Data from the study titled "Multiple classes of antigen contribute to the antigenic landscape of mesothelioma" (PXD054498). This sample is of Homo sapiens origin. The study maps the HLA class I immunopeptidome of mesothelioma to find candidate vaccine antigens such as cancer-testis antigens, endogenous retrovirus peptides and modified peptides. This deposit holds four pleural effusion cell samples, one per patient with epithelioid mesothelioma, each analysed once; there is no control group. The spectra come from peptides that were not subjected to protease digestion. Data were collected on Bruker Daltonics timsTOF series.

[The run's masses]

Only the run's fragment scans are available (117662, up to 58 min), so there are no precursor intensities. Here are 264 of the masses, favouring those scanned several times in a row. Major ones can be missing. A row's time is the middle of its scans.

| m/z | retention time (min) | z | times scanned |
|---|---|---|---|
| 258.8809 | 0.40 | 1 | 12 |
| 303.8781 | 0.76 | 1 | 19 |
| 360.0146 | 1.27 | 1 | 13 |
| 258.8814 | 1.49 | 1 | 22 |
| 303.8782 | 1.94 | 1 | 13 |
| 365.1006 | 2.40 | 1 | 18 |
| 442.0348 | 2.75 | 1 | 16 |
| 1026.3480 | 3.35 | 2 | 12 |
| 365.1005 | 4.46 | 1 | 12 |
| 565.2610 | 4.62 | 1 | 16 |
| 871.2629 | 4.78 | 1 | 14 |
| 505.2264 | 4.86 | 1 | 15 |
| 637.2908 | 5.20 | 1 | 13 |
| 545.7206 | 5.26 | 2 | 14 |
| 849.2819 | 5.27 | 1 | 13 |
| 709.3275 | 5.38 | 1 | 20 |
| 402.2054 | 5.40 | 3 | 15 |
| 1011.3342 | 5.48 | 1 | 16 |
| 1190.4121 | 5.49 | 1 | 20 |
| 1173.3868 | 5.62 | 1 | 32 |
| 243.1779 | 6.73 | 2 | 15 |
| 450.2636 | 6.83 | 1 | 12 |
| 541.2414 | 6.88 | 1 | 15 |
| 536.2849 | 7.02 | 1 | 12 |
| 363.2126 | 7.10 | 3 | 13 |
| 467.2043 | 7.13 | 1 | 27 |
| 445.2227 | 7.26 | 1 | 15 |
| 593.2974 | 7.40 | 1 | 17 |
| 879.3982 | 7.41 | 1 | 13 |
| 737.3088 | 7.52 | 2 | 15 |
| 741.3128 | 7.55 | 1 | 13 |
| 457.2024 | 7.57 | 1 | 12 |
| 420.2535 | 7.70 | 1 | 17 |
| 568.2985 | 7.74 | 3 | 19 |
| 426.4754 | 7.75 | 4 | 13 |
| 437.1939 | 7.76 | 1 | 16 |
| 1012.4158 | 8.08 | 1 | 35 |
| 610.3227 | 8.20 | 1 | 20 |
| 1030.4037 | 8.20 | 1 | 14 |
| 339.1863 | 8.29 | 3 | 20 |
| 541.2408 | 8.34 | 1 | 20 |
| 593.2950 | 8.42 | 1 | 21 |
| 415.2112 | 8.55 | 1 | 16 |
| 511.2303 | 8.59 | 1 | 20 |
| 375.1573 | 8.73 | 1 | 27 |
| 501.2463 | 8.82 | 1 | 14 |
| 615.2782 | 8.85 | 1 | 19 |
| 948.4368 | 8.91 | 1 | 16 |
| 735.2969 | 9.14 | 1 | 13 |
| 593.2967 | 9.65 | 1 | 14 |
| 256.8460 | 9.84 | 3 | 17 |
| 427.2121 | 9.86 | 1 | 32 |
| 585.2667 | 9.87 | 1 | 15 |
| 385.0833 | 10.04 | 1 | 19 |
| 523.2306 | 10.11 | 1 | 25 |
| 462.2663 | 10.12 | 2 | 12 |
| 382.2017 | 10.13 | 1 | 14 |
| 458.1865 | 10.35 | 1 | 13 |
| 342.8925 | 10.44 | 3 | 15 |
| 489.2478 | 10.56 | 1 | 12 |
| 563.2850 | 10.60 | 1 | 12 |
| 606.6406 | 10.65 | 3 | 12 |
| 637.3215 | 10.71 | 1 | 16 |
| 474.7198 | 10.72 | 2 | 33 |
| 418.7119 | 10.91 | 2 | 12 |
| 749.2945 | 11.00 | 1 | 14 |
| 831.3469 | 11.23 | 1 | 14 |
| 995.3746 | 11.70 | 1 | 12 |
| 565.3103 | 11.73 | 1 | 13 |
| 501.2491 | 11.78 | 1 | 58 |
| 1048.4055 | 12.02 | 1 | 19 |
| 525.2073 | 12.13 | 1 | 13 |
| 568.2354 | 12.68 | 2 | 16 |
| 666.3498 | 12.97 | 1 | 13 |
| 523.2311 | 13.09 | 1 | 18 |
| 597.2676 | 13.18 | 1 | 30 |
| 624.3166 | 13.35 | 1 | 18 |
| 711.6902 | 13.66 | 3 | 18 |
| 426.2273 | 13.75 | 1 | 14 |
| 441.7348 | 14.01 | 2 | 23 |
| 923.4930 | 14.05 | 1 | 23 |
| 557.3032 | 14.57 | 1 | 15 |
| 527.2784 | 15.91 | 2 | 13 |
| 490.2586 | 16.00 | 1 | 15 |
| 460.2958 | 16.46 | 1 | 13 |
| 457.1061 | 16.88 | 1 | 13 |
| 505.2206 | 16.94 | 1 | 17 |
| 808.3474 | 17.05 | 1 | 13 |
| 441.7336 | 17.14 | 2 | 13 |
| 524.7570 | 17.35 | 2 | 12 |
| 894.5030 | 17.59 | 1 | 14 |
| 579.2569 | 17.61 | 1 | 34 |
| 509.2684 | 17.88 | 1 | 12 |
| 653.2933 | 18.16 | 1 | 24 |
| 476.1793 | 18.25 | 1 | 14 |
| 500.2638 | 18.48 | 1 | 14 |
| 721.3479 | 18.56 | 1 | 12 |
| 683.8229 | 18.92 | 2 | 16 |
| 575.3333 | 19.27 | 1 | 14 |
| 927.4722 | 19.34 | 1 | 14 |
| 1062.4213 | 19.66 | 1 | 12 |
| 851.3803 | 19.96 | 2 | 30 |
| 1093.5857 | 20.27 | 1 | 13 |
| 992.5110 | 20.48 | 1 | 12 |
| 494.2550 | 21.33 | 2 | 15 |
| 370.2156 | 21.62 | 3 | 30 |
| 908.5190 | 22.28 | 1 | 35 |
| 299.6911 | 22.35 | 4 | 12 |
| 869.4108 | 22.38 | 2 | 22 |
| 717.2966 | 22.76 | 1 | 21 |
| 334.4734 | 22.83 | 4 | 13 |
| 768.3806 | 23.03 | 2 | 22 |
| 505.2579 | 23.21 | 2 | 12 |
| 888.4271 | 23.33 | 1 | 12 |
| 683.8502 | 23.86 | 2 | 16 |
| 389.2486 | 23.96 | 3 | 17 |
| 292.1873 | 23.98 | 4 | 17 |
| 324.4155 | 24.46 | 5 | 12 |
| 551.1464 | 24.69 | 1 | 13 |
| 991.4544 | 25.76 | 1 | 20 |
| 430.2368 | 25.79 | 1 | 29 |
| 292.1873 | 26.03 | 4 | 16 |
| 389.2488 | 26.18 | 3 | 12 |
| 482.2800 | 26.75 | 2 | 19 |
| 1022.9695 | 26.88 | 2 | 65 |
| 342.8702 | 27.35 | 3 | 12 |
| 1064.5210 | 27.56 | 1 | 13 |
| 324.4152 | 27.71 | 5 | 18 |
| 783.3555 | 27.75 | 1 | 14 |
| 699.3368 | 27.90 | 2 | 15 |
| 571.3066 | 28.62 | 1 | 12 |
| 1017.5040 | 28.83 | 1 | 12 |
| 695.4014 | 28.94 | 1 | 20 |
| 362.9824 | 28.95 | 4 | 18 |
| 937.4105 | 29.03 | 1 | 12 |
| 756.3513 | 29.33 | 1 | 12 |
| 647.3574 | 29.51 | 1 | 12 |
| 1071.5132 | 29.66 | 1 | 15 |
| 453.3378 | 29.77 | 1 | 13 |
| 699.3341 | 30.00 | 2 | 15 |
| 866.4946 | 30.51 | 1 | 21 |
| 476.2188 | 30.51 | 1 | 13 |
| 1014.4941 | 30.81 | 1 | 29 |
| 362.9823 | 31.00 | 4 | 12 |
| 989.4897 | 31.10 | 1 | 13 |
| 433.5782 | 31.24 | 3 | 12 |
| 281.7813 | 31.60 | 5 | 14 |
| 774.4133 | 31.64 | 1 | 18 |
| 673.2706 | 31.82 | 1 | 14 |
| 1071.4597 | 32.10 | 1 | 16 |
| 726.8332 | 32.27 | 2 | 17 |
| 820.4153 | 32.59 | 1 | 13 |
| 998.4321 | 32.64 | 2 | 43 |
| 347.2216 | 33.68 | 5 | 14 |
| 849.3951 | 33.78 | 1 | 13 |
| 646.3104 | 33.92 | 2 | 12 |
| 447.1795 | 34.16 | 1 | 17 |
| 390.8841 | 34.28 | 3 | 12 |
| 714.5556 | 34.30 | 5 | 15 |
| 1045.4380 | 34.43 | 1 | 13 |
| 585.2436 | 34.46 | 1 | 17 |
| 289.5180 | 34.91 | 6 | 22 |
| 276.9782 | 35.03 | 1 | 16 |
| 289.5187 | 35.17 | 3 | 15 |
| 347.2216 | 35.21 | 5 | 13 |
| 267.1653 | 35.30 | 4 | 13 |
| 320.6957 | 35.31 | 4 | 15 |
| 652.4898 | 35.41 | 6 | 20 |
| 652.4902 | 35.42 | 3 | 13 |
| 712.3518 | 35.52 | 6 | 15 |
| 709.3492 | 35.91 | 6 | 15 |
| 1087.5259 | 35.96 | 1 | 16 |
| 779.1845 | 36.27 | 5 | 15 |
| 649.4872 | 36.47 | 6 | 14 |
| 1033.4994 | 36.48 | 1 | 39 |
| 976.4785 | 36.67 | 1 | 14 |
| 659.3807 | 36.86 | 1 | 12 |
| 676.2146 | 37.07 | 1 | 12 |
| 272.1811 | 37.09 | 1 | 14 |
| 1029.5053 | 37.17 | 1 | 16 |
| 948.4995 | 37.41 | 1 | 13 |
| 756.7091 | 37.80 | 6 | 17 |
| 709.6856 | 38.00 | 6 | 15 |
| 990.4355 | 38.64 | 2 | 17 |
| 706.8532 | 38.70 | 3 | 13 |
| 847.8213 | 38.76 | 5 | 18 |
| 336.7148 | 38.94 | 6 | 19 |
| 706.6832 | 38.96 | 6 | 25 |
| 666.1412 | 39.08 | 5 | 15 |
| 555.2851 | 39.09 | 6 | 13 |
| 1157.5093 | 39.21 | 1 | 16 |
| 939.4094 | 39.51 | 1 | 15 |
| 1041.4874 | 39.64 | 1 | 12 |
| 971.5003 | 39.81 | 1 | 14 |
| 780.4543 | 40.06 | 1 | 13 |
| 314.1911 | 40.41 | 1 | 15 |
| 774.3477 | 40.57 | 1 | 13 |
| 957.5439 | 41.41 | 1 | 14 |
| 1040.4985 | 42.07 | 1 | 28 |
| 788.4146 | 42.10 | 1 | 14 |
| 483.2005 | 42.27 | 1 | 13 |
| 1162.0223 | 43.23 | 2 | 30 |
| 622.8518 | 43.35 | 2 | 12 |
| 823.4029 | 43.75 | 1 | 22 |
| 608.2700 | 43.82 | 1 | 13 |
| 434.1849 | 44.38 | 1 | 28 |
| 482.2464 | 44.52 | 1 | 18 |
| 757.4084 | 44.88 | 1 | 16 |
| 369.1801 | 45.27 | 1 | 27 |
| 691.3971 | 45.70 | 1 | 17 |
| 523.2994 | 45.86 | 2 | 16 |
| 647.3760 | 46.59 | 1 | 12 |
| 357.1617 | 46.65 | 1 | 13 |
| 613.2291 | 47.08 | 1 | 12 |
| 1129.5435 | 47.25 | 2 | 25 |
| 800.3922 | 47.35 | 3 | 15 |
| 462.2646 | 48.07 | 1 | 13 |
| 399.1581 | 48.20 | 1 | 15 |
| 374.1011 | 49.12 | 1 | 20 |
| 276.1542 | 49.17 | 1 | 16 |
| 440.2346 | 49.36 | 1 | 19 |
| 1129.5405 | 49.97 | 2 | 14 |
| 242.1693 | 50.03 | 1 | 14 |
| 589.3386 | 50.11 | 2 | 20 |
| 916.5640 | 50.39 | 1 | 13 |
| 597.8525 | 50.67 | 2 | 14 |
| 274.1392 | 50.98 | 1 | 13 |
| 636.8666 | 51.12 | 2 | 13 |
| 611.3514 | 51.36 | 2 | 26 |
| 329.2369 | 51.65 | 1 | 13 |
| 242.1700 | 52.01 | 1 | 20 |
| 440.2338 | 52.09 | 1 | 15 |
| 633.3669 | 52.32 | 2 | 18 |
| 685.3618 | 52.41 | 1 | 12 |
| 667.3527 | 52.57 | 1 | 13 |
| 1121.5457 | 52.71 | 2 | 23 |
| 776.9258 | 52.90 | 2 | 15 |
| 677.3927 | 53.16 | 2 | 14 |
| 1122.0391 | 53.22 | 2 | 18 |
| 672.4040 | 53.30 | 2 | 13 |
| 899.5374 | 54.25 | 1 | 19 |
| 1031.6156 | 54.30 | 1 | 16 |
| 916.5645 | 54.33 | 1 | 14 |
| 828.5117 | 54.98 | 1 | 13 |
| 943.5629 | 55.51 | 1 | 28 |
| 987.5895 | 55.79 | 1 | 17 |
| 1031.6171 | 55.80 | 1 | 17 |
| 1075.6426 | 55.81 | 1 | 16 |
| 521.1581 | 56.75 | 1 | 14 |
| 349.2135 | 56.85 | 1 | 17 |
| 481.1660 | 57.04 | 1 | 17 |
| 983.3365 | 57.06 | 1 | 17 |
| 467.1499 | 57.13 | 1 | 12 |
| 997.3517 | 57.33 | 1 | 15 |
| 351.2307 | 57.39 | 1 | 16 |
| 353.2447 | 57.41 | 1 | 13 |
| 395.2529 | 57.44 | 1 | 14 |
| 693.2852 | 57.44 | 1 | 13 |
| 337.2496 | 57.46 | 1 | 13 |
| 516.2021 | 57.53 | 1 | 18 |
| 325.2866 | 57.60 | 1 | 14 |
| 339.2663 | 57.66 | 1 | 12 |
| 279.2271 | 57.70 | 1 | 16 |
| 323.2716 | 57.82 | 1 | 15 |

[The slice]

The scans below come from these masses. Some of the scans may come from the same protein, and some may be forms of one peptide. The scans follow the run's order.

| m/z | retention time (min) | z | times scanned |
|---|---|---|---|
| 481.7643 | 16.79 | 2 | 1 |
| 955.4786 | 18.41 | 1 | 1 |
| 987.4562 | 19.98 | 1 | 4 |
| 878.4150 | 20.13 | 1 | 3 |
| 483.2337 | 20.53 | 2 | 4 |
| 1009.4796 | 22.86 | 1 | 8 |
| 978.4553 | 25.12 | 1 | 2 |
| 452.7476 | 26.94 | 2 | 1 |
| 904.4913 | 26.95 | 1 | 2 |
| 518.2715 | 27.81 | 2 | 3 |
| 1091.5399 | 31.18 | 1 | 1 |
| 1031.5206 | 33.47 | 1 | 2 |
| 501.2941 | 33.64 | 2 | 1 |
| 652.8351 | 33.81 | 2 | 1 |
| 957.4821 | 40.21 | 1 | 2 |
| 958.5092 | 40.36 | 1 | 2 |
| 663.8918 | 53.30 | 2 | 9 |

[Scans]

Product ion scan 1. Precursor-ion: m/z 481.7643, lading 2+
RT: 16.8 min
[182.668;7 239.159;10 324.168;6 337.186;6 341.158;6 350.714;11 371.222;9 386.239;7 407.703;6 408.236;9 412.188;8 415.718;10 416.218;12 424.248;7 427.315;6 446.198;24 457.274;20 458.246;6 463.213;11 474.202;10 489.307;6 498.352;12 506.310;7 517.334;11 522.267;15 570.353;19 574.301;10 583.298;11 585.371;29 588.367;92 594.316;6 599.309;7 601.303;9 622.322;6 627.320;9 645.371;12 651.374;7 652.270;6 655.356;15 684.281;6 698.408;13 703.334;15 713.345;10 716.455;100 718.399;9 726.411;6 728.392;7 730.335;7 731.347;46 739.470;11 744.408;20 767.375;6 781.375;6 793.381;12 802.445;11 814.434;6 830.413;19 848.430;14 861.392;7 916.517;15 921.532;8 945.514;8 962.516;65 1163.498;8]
Fragment matches:
337.19	b(6)(2+)
371.22	y(4)-H2O
386.24	internal-KVAS
407.70	b(8)-NH3(2+)
416.22	b(8)(2+)
424.25	y(8)(2+)
446.20	b(4)
517.33	y(5)
570.35	y(6)-H2O
574.30	b(5)
588.37	y(6)
655.36	b(6)-H2O
716.46	y(7)
726.41	b(7)-H2O
744.41	b(7)
814.43	b(8)-NH3
962.52	precursor
Interpretation: DMKAKVASL - firm, 99%
Source protein: Cytoskeleton-associated protein 4 (CKAP4, Q07065)

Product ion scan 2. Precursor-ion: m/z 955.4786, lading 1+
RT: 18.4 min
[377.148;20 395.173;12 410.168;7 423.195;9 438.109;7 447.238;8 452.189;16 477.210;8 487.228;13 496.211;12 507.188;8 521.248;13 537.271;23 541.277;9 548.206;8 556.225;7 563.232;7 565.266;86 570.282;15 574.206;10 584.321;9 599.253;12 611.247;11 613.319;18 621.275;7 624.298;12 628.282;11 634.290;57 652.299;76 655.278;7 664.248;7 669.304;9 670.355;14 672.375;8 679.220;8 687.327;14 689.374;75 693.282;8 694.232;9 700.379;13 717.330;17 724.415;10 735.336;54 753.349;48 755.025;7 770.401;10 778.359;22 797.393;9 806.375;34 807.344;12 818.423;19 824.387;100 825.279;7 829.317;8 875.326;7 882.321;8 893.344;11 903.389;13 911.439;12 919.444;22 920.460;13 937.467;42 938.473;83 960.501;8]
Fragment matches:
395.17	b(3)
452.19	b(4)
537.27	a(5)
565.27	b(5)
634.29	b(6)-H2O
652.30	b(6)
689.37	y(7)
735.34	b(7)-H2O
753.35	b(7)
806.38	b(8)-H2O
807.34	b(8)-NH3
818.42	y(8)
824.39	b(8)
937.47	precursor-H2O
938.47	precursor-NH3
Interpretation: HEQGLSTAL - firm, 99%
Source protein: Splicing factor 45 (RBM17, Q96I25)

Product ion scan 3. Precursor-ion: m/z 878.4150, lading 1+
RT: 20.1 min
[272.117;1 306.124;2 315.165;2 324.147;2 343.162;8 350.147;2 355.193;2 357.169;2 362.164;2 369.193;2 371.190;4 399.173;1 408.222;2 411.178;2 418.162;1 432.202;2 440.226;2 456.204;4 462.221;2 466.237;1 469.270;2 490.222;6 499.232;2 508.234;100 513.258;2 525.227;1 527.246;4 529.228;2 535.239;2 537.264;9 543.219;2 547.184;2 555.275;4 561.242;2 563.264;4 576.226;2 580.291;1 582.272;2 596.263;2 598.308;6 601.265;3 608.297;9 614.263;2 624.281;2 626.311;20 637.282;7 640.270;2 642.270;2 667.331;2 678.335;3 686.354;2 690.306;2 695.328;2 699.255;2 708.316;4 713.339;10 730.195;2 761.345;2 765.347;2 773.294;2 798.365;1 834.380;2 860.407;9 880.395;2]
Fragment matches:
272.12	internal-AAE
324.15	y(3)
343.16	internal-PSAS
371.19	b(4)
411.18	y(4)
490.22	y(5)-H2O
508.23	y(5)
537.26	b(6)-H2O
555.28	b(6)
598.31	a(7)
608.30	b(7)-H2O
626.31	b(7)
637.28	y(6)
690.31	y(7)-H2O
695.33	b(8)-H2O
708.32	y(7)
713.34	b(8)
761.35	y(8)-H2O
860.41	precursor-H2O
Interpretation: VAAEPSASF - firm, 99%
Source protein: Plexin-B3 (PLXNB3, Q9ULL4)

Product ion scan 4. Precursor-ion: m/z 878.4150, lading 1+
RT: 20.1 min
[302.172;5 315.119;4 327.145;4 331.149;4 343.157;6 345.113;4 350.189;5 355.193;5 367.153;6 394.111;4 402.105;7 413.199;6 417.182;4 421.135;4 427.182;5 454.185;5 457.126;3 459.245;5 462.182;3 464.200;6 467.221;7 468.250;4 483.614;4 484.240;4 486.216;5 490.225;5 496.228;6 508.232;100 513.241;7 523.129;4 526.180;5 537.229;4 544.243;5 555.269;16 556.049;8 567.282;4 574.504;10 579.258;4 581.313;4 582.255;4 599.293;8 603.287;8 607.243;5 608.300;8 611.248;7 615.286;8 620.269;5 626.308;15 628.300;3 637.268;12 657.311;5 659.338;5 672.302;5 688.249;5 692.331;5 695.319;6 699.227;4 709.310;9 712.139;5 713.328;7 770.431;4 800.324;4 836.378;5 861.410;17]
Same precursor as scan 3 and at about the same time. Recurring here: scan 3's b(6), b(7), b(8), y(5) and y(6).
Fragment matches:
343.16	internal-PSAS
468.25	b(5)
490.23	y(5)-H2O
508.23	y(5)
555.27	b(6)
608.30	b(7)-H2O
626.31	b(7)
637.27	y(6)
695.32	b(8)-H2O
713.33	b(8)
861.41	precursor-NH3
Interpretation: VAAEPSASF - firm, 99%
Source protein: Plexin-B3 (PLXNB3, Q9ULL4)

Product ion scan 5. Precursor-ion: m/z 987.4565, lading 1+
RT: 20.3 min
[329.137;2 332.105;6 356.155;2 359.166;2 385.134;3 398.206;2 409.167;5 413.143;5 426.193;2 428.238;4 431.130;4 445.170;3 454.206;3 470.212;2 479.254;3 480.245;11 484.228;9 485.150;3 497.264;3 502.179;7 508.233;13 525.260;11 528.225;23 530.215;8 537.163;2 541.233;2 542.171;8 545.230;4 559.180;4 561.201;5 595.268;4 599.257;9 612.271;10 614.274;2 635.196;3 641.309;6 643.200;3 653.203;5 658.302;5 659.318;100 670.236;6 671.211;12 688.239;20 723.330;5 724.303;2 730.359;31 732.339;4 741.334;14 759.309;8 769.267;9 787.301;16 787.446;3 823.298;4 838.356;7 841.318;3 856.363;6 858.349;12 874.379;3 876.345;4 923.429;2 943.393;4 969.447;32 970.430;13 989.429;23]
Fragment matches:
329.14	b(3)
332.11	internal-SED
398.21	a(4)
409.17	b(4)-NH3
426.19	b(4)
497.26	a(5)
508.23	b(5)-NH3
525.26	b(5)
528.23	internal-PVSED
595.27	b(6)-NH3
641.31	y(6)-H2O
659.32	y(6)
723.33	b(7)-H2O
724.30	b(7)-NH3
730.36	y(7)
741.33	b(7)
838.36	b(8)-H2O
856.36	b(8)
969.45	precursor-H2O
970.43	precursor-NH3
Interpretation: QEAPVSEDL - firm, 99%
Source protein: Torsin-1A-interacting protein 1 (TOR1AIP1, Q5JTV8)

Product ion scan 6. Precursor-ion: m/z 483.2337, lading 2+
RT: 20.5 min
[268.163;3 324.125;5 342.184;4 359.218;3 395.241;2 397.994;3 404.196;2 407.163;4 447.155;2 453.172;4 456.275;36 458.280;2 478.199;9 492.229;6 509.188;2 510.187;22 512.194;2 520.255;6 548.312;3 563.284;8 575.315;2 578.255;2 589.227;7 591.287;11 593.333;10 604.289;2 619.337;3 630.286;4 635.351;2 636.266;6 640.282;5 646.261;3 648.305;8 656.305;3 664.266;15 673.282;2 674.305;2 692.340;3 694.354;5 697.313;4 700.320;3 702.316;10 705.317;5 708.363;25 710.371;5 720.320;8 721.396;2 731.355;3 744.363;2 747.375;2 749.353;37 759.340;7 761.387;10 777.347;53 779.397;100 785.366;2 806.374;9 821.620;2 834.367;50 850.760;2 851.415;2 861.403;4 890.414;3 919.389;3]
Fragment matches:
268.16	internal-PGI
324.13	internal-ADH
359.22	y(4)
407.16	internal-DHPG
453.17	internal-EADH
456.28	y(5)
510.19	b(5)
589.23	b(6)-H2O
593.33	y(6)
636.27	a(7)
646.26	b(7)-H2O
664.27	b(7)
708.36	y(7)
749.35	a(8)
759.34	b(8)-H2O
761.39	y(8)-H2O
777.35	b(8)
779.40	y(8)
806.37	a(9)
834.37	b(9)
890.41	y(9)-H2O
Interpretation: GEADHPGIGL - firm, 99%
Source protein: Carnosine synthase 1 (CARNS1, A5YM72)

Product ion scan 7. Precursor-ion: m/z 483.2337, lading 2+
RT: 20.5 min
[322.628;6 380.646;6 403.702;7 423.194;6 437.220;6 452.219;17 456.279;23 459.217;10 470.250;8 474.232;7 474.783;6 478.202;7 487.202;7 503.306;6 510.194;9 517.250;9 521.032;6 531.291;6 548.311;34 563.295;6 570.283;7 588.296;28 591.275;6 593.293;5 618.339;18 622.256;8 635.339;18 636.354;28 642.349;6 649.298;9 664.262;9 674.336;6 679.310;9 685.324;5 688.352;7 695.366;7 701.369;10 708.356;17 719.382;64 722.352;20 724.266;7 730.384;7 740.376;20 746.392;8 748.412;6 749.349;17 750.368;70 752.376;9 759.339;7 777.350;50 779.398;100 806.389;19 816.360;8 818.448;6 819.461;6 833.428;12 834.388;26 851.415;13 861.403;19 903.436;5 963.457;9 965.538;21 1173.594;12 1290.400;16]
Same precursor as scan 6 and at about the same time. Recurring here: that scan's b(5), b(7), b(8), y(5), y(7) and y(8).
Fragment matches:
456.28	y(5)
474.23	precursor-H2O(2+)
510.19	b(5)
664.26	b(7)
708.36	y(7)
749.35	a(8)
759.34	b(8)-H2O
777.35	b(8)
779.40	y(8)
816.36	b(9)-H2O
834.39	b(9)
Interpretation: GEADHPGIGL - firm, 99%
Source protein: Carnosine synthase 1 (CARNS1, A5YM72)

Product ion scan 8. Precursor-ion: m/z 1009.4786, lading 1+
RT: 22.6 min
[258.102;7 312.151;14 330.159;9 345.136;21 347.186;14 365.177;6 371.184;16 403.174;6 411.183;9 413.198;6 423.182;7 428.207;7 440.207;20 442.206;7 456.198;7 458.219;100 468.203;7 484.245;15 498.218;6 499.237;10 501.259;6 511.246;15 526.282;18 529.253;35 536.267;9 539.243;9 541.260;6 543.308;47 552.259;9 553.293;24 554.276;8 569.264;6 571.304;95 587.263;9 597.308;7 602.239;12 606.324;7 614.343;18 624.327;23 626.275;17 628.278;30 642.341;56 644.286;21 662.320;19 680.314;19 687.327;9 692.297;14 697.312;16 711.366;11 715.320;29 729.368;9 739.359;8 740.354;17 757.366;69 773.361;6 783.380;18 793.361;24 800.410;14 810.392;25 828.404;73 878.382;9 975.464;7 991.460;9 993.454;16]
Fragment matches:
258.10	internal-EQ
330.16	b(3)
345.14	internal-SEQ
371.18	internal-EQI
428.21	internal-QIAD
440.21	b(4)-H2O
458.22	b(4)
543.31	a(5)
552.26	y(5)
553.29	b(5)-H2O
554.28	b(5)-NH3
571.30	b(5)
614.34	a(6)
624.33	b(6)-H2O
642.34	b(6)
662.32	y(6)-H2O
680.31	y(6)
729.37	a(7)
739.36	b(7)-H2O
757.37	b(7)
800.41	a(8)
810.39	b(8)-H2O
828.40	b(8)
878.38	y(8)-H2O
991.46	precursor-H2O
Interpretation: LSEQIADAY - firm, 99%
Source protein: Torsin-1A-interacting protein 1 (TOR1AIP1, Q5JTV8)

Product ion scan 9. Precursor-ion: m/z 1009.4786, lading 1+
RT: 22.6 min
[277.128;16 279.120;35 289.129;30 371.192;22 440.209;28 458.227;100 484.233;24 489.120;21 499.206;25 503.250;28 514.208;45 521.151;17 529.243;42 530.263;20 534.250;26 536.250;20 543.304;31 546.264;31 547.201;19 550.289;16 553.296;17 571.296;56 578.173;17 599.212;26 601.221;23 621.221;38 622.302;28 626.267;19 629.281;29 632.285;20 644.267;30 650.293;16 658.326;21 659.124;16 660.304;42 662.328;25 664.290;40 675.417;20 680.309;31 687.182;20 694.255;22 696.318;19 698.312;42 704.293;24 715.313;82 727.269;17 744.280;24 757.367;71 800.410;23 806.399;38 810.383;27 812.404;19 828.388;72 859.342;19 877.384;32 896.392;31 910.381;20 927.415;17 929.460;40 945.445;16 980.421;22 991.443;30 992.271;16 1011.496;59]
Same precursor as scan 8 and at about the same time. Recurring here: that scan's b(4), b(5), b(7), b(8) and y(6).
Fragment matches:
371.19	internal-EQI
440.21	b(4)-H2O
458.23	b(4)
534.25	y(5)-H2O
543.30	a(5)
553.30	b(5)-H2O
571.30	b(5)
662.33	y(6)-H2O
680.31	y(6)
757.37	b(7)
800.41	a(8)
810.38	b(8)-H2O
828.39	b(8)
896.39	y(8)
991.44	precursor-H2O
Interpretation: LSEQIADAY - firm, 99%
Source protein: Torsin-1A-interacting protein 1 (TOR1AIP1, Q5JTV8)

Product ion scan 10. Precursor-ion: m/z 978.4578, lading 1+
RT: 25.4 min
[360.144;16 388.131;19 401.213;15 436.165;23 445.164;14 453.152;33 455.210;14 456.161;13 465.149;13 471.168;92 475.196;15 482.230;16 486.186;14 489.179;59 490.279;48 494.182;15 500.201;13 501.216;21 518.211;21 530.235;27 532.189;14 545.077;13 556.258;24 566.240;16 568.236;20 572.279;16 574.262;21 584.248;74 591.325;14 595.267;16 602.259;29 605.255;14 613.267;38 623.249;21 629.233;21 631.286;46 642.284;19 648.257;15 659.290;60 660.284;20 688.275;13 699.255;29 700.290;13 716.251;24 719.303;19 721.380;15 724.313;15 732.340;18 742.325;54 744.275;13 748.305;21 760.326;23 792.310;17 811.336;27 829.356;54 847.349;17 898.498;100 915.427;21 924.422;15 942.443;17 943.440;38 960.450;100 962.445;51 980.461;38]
Fragment matches:
360.14	a(3)
388.13	b(3)
471.17	b(4)-H2O
489.18	b(4)
490.28	y(5)
574.26	a(5)
584.25	b(5)-H2O
591.33	y(6)
602.26	b(5)
631.29	a(6)
659.29	b(6)
660.28	b(6) 13C
732.34	a(7)
742.33	b(7)-H2O
760.33	b(7)
829.36	b(8)-H2O
847.35	b(8)
960.45	precursor-H2O
Interpretation: EEETLGTSL - firm, 99%
Source protein: Torsin-1A-interacting protein 1 (TOR1AIP1, Q5JTV8)

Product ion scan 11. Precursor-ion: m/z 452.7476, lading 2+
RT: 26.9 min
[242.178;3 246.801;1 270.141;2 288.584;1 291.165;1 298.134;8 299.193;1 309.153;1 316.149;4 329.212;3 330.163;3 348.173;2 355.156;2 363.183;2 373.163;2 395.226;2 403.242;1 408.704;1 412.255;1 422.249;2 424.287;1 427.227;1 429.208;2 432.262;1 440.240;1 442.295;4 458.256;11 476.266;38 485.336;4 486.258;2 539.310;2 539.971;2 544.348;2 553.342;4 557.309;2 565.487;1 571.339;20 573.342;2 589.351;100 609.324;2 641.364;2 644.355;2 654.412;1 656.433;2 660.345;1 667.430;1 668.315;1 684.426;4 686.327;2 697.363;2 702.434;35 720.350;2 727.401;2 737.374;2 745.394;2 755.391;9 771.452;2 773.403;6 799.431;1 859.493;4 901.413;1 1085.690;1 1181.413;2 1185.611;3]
Fragment matches:
298.13	b(3)-H2O
316.15	b(3)
329.21	internal-LKS
330.16	y(3)-H2O
348.17	y(3)
442.30	internal-SILK
458.26	y(4)-H2O
476.27	y(4)
539.31	b(5)-H2O
571.34	y(5)-H2O
589.35	y(5)
644.36	b(6)
684.43	y(6)-H2O
702.43	y(6)
745.39	a(7)
755.39	b(7)-H2O
771.45	y(7)-H2O
773.40	b(7)
Interpretation: DSILKSEL - firm, 98%
Source protein: Torsin-1A-interacting protein 1 (TOR1AIP1, Q5JTV8)

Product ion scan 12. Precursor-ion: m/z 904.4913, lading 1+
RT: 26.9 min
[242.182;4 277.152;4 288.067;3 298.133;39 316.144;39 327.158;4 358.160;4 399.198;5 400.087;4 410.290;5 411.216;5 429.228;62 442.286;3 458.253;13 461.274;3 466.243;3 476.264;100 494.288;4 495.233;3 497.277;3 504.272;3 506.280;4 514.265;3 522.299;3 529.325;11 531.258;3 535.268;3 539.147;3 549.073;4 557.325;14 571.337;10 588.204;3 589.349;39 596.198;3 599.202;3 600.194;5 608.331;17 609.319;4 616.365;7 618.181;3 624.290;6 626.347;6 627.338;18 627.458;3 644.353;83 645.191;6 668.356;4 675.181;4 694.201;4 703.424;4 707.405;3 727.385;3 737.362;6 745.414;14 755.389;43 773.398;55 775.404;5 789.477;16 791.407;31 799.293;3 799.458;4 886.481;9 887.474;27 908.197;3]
The same neutral mass as scan 11, at another charge and at about the same time. Recurring here: that scan's b(3), b(6), b(7), y(4) and y(5).
Fragment matches:
242.18	internal-LK
316.14	b(3)
411.22	b(4)-H2O
429.23	b(4)
458.25	y(4)-H2O
476.26	y(4)
529.33	a(5)
557.33	b(5)
571.34	y(5)-H2O
589.35	y(5)
616.37	a(6)
626.35	b(6)-H2O
627.34	b(6)-NH3
644.35	b(6)
755.39	b(7)-H2O
773.40	b(7)
789.48	y(7)
886.48	precursor-H2O
887.47	precursor-NH3
Interpretation: DSILKSEL - firm, 99%
Source protein: Torsin-1A-interacting protein 1 (TOR1AIP1, Q5JTV8)

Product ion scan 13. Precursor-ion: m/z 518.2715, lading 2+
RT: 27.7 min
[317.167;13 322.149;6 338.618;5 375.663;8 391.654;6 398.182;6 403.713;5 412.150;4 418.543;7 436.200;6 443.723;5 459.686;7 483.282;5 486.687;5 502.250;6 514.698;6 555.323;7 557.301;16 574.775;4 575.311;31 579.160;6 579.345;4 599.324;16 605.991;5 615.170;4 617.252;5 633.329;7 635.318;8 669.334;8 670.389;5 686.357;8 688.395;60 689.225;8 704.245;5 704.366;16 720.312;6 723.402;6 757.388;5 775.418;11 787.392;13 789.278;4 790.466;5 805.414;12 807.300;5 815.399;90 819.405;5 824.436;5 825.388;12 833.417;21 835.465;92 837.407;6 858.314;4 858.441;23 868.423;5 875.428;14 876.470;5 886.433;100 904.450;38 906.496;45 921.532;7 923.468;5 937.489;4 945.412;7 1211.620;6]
Fragment matches:
443.72	b(8)-H2O(2+)
557.30	y(5)-H2O
575.31	y(5)
599.32	b(5)-H2O
670.39	y(6)-H2O
686.36	b(6)-H2O
688.40	y(6)
704.37	b(6)
805.41	a(7)
815.40	b(7)-H2O
833.42	b(7)
835.47	y(7)
886.43	b(8)-H2O
904.45	b(8)
906.50	y(8)
Interpretation: EAFLRSEAL - firm, 99%
Source protein: Carnosine synthase 1 (CARNS1, A5YM72)

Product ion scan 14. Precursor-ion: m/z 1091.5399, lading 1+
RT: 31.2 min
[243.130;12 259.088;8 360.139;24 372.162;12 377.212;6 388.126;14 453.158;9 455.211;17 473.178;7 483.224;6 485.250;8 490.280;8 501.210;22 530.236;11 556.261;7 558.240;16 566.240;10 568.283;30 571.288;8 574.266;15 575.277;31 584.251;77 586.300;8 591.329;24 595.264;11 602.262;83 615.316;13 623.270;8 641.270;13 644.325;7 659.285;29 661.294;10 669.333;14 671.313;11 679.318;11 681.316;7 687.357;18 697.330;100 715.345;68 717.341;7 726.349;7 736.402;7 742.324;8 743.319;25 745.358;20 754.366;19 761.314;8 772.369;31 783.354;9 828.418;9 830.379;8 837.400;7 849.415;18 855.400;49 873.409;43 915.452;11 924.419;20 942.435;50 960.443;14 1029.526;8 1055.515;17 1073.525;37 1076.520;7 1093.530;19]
Relative to scan 10, this peptide measures about 113.08 Da heavier. Recurring here: that scan's y(5) and y(6). Moved by the same mass: scan 10's b(3) to 501.21 (b(4) here), b(4) to 602.26 (b(5) here), b(5) to 715.35 (b(6) here), b(6) to 772.37 (b(7) here), b(7) to 873.41 (b(8) here).
Fragment matches:
243.13	b(2)
259.09	internal-EE
360.14	internal-EET
372.16	b(3)
388.13	internal-EEE
490.28	y(5)
501.21	b(4)
574.27	a(5)
584.25	b(5)-H2O
591.33	y(6)
602.26	b(5)
687.36	a(6)
697.33	b(6)-H2O
715.35	b(6)
754.37	b(7)-H2O
772.37	b(7)
849.42	y(8)
855.40	b(8)-H2O
873.41	b(8)
942.44	b(9)-H2O
960.44	b(9)
1073.53	precursor-H2O
Interpretation: LEEETLGTSL - firm, 99%
Source protein: Torsin-1A-interacting protein 1 (TOR1AIP1, Q5JTV8)

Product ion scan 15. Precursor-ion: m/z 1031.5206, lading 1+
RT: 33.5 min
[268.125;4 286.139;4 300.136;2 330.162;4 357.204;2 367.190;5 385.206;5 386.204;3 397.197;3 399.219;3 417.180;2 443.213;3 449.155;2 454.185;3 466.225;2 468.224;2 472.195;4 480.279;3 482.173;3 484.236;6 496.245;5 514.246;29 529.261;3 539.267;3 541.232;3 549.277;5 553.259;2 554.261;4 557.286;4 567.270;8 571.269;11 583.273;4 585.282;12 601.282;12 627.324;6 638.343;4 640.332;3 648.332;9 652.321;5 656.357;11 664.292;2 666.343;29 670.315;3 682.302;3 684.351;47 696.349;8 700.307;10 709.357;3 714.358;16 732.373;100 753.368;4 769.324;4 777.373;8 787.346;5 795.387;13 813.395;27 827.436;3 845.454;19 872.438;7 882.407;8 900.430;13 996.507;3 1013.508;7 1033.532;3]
Fragment matches:
268.13	internal-PST-H2O
286.14	internal-PST
330.16	y(3)-H2O
385.21	internal-PSTV
399.22	internal-LPST
466.23	b(5)-H2O
484.24	b(5)
514.25	internal-PSTVE
557.29	a(6)
567.27	b(6)-H2O
585.28	b(6)
601.28	internal-PSTVES
656.36	a(7)
666.34	b(7)-H2O
684.35	b(7)
714.36	y(7)-H2O
732.37	y(7)
795.39	b(8)-H2O
813.40	b(8)
827.44	y(8)-H2O
845.45	y(8)
872.44	a(9)
882.41	b(9)-H2O
900.43	b(9)
1013.51	precursor-H2O
Interpretation: GELPSTVESL - firm, 99%
Source protein: Cytoskeleton-associated protein 4 (CKAP4, Q07065)

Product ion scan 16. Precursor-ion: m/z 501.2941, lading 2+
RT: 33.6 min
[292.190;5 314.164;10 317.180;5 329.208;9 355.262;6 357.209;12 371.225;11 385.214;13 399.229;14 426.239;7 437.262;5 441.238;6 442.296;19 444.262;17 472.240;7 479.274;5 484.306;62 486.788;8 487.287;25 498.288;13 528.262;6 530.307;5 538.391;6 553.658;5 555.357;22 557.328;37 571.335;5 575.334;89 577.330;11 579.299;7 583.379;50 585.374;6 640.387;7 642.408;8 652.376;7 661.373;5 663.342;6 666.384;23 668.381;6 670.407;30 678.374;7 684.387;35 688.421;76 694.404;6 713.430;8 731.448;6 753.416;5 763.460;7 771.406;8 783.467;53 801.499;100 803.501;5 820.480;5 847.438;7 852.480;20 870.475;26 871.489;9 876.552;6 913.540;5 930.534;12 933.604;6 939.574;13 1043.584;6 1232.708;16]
Fragment matches:
314.16	b(3)
355.26	internal-LIK
357.21	internal-KEV
371.23	internal-IKE
484.31	internal-ELIK
555.36	b(5)
557.33	y(5)-H2O
575.33	y(5)
666.38	b(6)-H2O
670.41	y(6)-H2O
684.39	b(6)
688.42	y(6)
783.47	b(7)
801.50	y(7)
852.48	b(8)-H2O
870.48	b(8)
871.49	b(8) 13C
913.54	y(8)-NH3
930.53	y(8)
Interpretation: AELIKEVSL - firm, 99%
Source protein: Beta-2-syntrophin (SNTB2, Q13425)

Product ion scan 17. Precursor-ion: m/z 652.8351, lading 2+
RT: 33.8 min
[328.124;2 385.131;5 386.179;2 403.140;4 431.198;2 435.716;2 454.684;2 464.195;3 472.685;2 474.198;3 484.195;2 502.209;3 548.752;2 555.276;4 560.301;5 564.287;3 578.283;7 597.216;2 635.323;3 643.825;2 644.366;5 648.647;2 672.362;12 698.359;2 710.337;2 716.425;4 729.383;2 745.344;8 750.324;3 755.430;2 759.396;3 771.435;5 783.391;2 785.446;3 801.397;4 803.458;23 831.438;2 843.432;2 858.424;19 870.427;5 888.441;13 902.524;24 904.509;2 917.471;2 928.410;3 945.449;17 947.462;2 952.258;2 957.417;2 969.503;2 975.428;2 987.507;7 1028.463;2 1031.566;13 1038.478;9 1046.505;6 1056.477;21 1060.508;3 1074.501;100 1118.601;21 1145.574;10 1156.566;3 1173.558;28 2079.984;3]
Fragment matches:
385.13	b(4)-H2O
403.14	b(4)
484.20	b(5)-H2O
502.21	b(5)
578.28	b(11)-H2O(2+)
643.83	precursor-H2O(2+)
716.43	y(6)
745.34	b(7)
785.45	y(7)-H2O
803.46	y(7)
858.42	b(8)
902.52	y(8)
917.47	a(9)
945.45	b(9)
1031.57	y(9)
1046.51	a(10)
1056.48	b(10)-H2O
1074.50	b(10)
1118.60	y(10)
1145.57	a(11)
1173.56	b(11)
Interpretation: GESEVSRISEVL - firm, 99%
Source protein: Cytoskeleton-associated protein 4 (CKAP4, Q07065)

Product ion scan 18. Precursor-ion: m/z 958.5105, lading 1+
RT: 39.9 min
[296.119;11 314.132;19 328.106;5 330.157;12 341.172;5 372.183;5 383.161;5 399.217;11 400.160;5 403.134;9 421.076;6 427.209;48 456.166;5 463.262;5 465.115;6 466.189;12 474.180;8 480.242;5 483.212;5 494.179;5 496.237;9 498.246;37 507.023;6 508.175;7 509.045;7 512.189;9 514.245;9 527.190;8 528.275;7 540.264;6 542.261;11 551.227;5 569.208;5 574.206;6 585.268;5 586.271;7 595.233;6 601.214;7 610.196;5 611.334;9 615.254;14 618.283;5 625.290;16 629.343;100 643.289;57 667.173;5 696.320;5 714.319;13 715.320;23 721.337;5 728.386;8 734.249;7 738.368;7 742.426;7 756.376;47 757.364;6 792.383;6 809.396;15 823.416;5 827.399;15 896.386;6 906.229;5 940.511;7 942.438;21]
Fragment matches:
296.12	internal-PSE-H2O
314.13	internal-PSE
330.16	b(3)
399.22	a(4)
427.21	b(4)
496.24	b(5)-H2O
498.25	internal-PSEIA
514.25	b(5)
611.33	y(6)-H2O
625.29	b(6)-H2O
629.34	y(6)
643.29	b(6)
738.37	b(7)-H2O
742.43	y(7)
756.38	b(7)
809.40	b(8)-H2O
827.40	b(8)
940.51	precursor-H2O
Interpretation: SEIPSEIAI - good, 95%
Source protein: Inositol 1,4,5-trisphosphate-gated calcium channel ITPR1 (ITPR1, Q14643)

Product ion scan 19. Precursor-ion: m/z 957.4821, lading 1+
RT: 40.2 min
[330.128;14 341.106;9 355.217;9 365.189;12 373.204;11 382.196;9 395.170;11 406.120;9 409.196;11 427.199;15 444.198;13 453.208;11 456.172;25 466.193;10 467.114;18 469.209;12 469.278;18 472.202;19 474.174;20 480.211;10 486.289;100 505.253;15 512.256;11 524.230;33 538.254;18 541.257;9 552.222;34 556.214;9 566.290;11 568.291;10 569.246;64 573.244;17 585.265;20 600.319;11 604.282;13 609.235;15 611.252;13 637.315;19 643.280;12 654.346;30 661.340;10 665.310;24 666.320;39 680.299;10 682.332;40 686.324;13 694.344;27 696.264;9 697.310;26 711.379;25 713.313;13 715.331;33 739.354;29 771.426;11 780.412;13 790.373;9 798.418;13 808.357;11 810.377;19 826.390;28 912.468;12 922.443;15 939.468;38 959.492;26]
Fragment matches:
444.20	a(4)
456.17	internal-EDNP
472.20	b(4)
486.29	y(5)
541.26	a(5)
552.22	b(5)-NH3
569.25	b(5)
600.32	y(6)
654.35	a(6)
665.31	b(6)-NH3
682.33	b(6)
715.33	y(7)
739.35	b(7)
808.36	b(8)-H2O
826.39	b(8)
939.47	precursor-H2O
Interpretation: IEDNPLGSL - firm, 99%
Source protein: 1-phosphatidylinositol 4,5-bisphosphate phosphodiesterase gamma-2 (PLCG2, P16885)

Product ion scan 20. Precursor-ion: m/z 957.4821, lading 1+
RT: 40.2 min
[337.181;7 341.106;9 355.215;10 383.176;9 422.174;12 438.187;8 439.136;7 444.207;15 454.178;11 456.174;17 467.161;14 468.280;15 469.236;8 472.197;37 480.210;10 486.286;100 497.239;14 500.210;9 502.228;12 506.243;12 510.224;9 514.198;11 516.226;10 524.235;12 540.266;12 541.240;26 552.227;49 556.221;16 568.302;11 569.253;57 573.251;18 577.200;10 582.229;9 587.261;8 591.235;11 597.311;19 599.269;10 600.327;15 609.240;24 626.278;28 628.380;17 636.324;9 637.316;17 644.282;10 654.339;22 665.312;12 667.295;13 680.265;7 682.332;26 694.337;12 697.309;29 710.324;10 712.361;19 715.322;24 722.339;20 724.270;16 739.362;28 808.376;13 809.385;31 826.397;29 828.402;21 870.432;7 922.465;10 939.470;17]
The same precursor as scan 19 and at about the same time. The peaks in common include scan 19's b(4), b(5), b(6), y(5) and y(6).
Fragment matches:
444.21	a(4)
456.17	internal-EDNP
468.28	y(5)-H2O
472.20	b(4)
486.29	y(5)
552.23	b(5)-NH3
569.25	b(5)
600.33	y(6)
654.34	a(6)
665.31	b(6)-NH3
682.33	b(6)
808.38	b(8)-H2O
939.47	precursor-H2O
Interpretation: IEDNPLGSL - firm, 99%
Source protein: 1-phosphatidylinositol 4,5-bisphosphate phosphodiesterase gamma-2 (PLCG2, P16885)

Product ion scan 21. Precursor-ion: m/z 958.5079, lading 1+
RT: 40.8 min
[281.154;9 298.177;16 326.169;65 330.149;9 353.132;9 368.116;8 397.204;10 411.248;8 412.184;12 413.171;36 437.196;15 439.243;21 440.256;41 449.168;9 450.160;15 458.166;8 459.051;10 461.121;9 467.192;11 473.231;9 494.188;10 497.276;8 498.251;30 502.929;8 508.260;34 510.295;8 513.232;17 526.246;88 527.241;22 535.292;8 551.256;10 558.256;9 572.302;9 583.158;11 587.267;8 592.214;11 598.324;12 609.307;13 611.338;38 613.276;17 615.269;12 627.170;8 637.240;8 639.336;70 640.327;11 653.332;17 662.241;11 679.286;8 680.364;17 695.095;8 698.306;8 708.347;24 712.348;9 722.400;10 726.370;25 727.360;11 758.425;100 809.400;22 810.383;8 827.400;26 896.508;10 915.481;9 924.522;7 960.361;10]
Fragment matches:
326.17	internal-PDI
413.17	b(4)
498.25	a(5)
508.26	b(5)-H2O
526.25	b(5)
527.24	b(5) 13C
611.34	a(6)
639.34	b(6)
708.35	b(7)-H2O
726.37	b(7)
758.43	y(7)
809.40	b(8)-H2O
827.40	b(8)
Interpretation: AEPDIISTI - good, 95%
Source protein: Transient receptor potential cation channel subfamily M member 7 (TRPM7, Q96QT4)

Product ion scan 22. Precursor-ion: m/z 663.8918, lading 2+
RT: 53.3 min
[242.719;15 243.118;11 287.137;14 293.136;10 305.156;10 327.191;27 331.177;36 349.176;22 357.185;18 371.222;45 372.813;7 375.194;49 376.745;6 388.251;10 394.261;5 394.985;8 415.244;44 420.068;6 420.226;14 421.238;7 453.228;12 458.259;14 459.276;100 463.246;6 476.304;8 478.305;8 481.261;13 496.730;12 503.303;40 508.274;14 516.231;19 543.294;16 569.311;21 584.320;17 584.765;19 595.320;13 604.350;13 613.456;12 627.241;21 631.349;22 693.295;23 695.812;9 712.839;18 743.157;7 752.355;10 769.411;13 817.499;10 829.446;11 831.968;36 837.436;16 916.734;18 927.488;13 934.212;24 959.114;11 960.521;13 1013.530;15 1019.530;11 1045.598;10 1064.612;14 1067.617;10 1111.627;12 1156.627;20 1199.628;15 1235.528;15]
Fragment matches: no ion series assigned
Interpretation: unknown

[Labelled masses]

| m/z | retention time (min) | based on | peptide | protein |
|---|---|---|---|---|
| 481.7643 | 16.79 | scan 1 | DMKAKVASL | CKAP4 |
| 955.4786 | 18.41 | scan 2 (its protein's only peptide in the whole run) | HEQGLSTAL | RBM17 (rests on one peptide) |
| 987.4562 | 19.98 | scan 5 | QEAPVSEDL | TOR1AIP1 |
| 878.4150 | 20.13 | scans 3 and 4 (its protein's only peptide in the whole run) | VAAEPSASF | PLXNB3 (rests on one peptide) |
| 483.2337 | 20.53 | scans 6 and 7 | GEADHPGIGL | CARNS1 |
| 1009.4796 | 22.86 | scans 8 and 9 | LSEQIADAY | TOR1AIP1 |
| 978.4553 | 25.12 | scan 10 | EEETLGTSL | TOR1AIP1 |
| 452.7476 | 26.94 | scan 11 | DSILKSEL | TOR1AIP1 |
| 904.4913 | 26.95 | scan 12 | DSILKSEL | TOR1AIP1 |
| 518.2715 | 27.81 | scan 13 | EAFLRSEAL | CARNS1 |
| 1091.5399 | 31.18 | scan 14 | LEEETLGTSL | TOR1AIP1 |
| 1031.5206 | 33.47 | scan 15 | GELPSTVESL | CKAP4 |
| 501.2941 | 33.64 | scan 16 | AELIKEVSL | SNTB2 |
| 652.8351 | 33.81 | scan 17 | GESEVSRISEVL | CKAP4 |
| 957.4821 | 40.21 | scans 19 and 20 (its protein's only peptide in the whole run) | IEDNPLGSL | PLCG2 (rests on one peptide) |
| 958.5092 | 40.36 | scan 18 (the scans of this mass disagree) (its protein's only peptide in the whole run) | SEIPSEIAI | ITPR1 (rests on one peptide) |
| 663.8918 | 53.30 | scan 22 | likely a PEG-type polymer or detergent, one of a series with steps of C2H4O | - |

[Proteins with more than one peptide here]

- Scans 1, 15 and 17: 3 peptides of Cytoskeleton-associated protein 4 (CKAP4, Q07065). These scans cover residues 193-204, 268-276 and 494-503 of its 602 residues.
- Scans 5, 8, 9, 10, 11, 12 and 14: 5 peptides of Torsin-1A-interacting protein 1 (TOR1AIP1, Q5JTV8). These scans cover residues 181-189, 304-311, 425-433 and 514-523 of its 583 residues.
- Scans 6, 7 and 13: 2 peptides of Carnosine synthase 1 (CARNS1, A5YM72). These scans cover residues 148-156 and 584-593 of its 827 residues.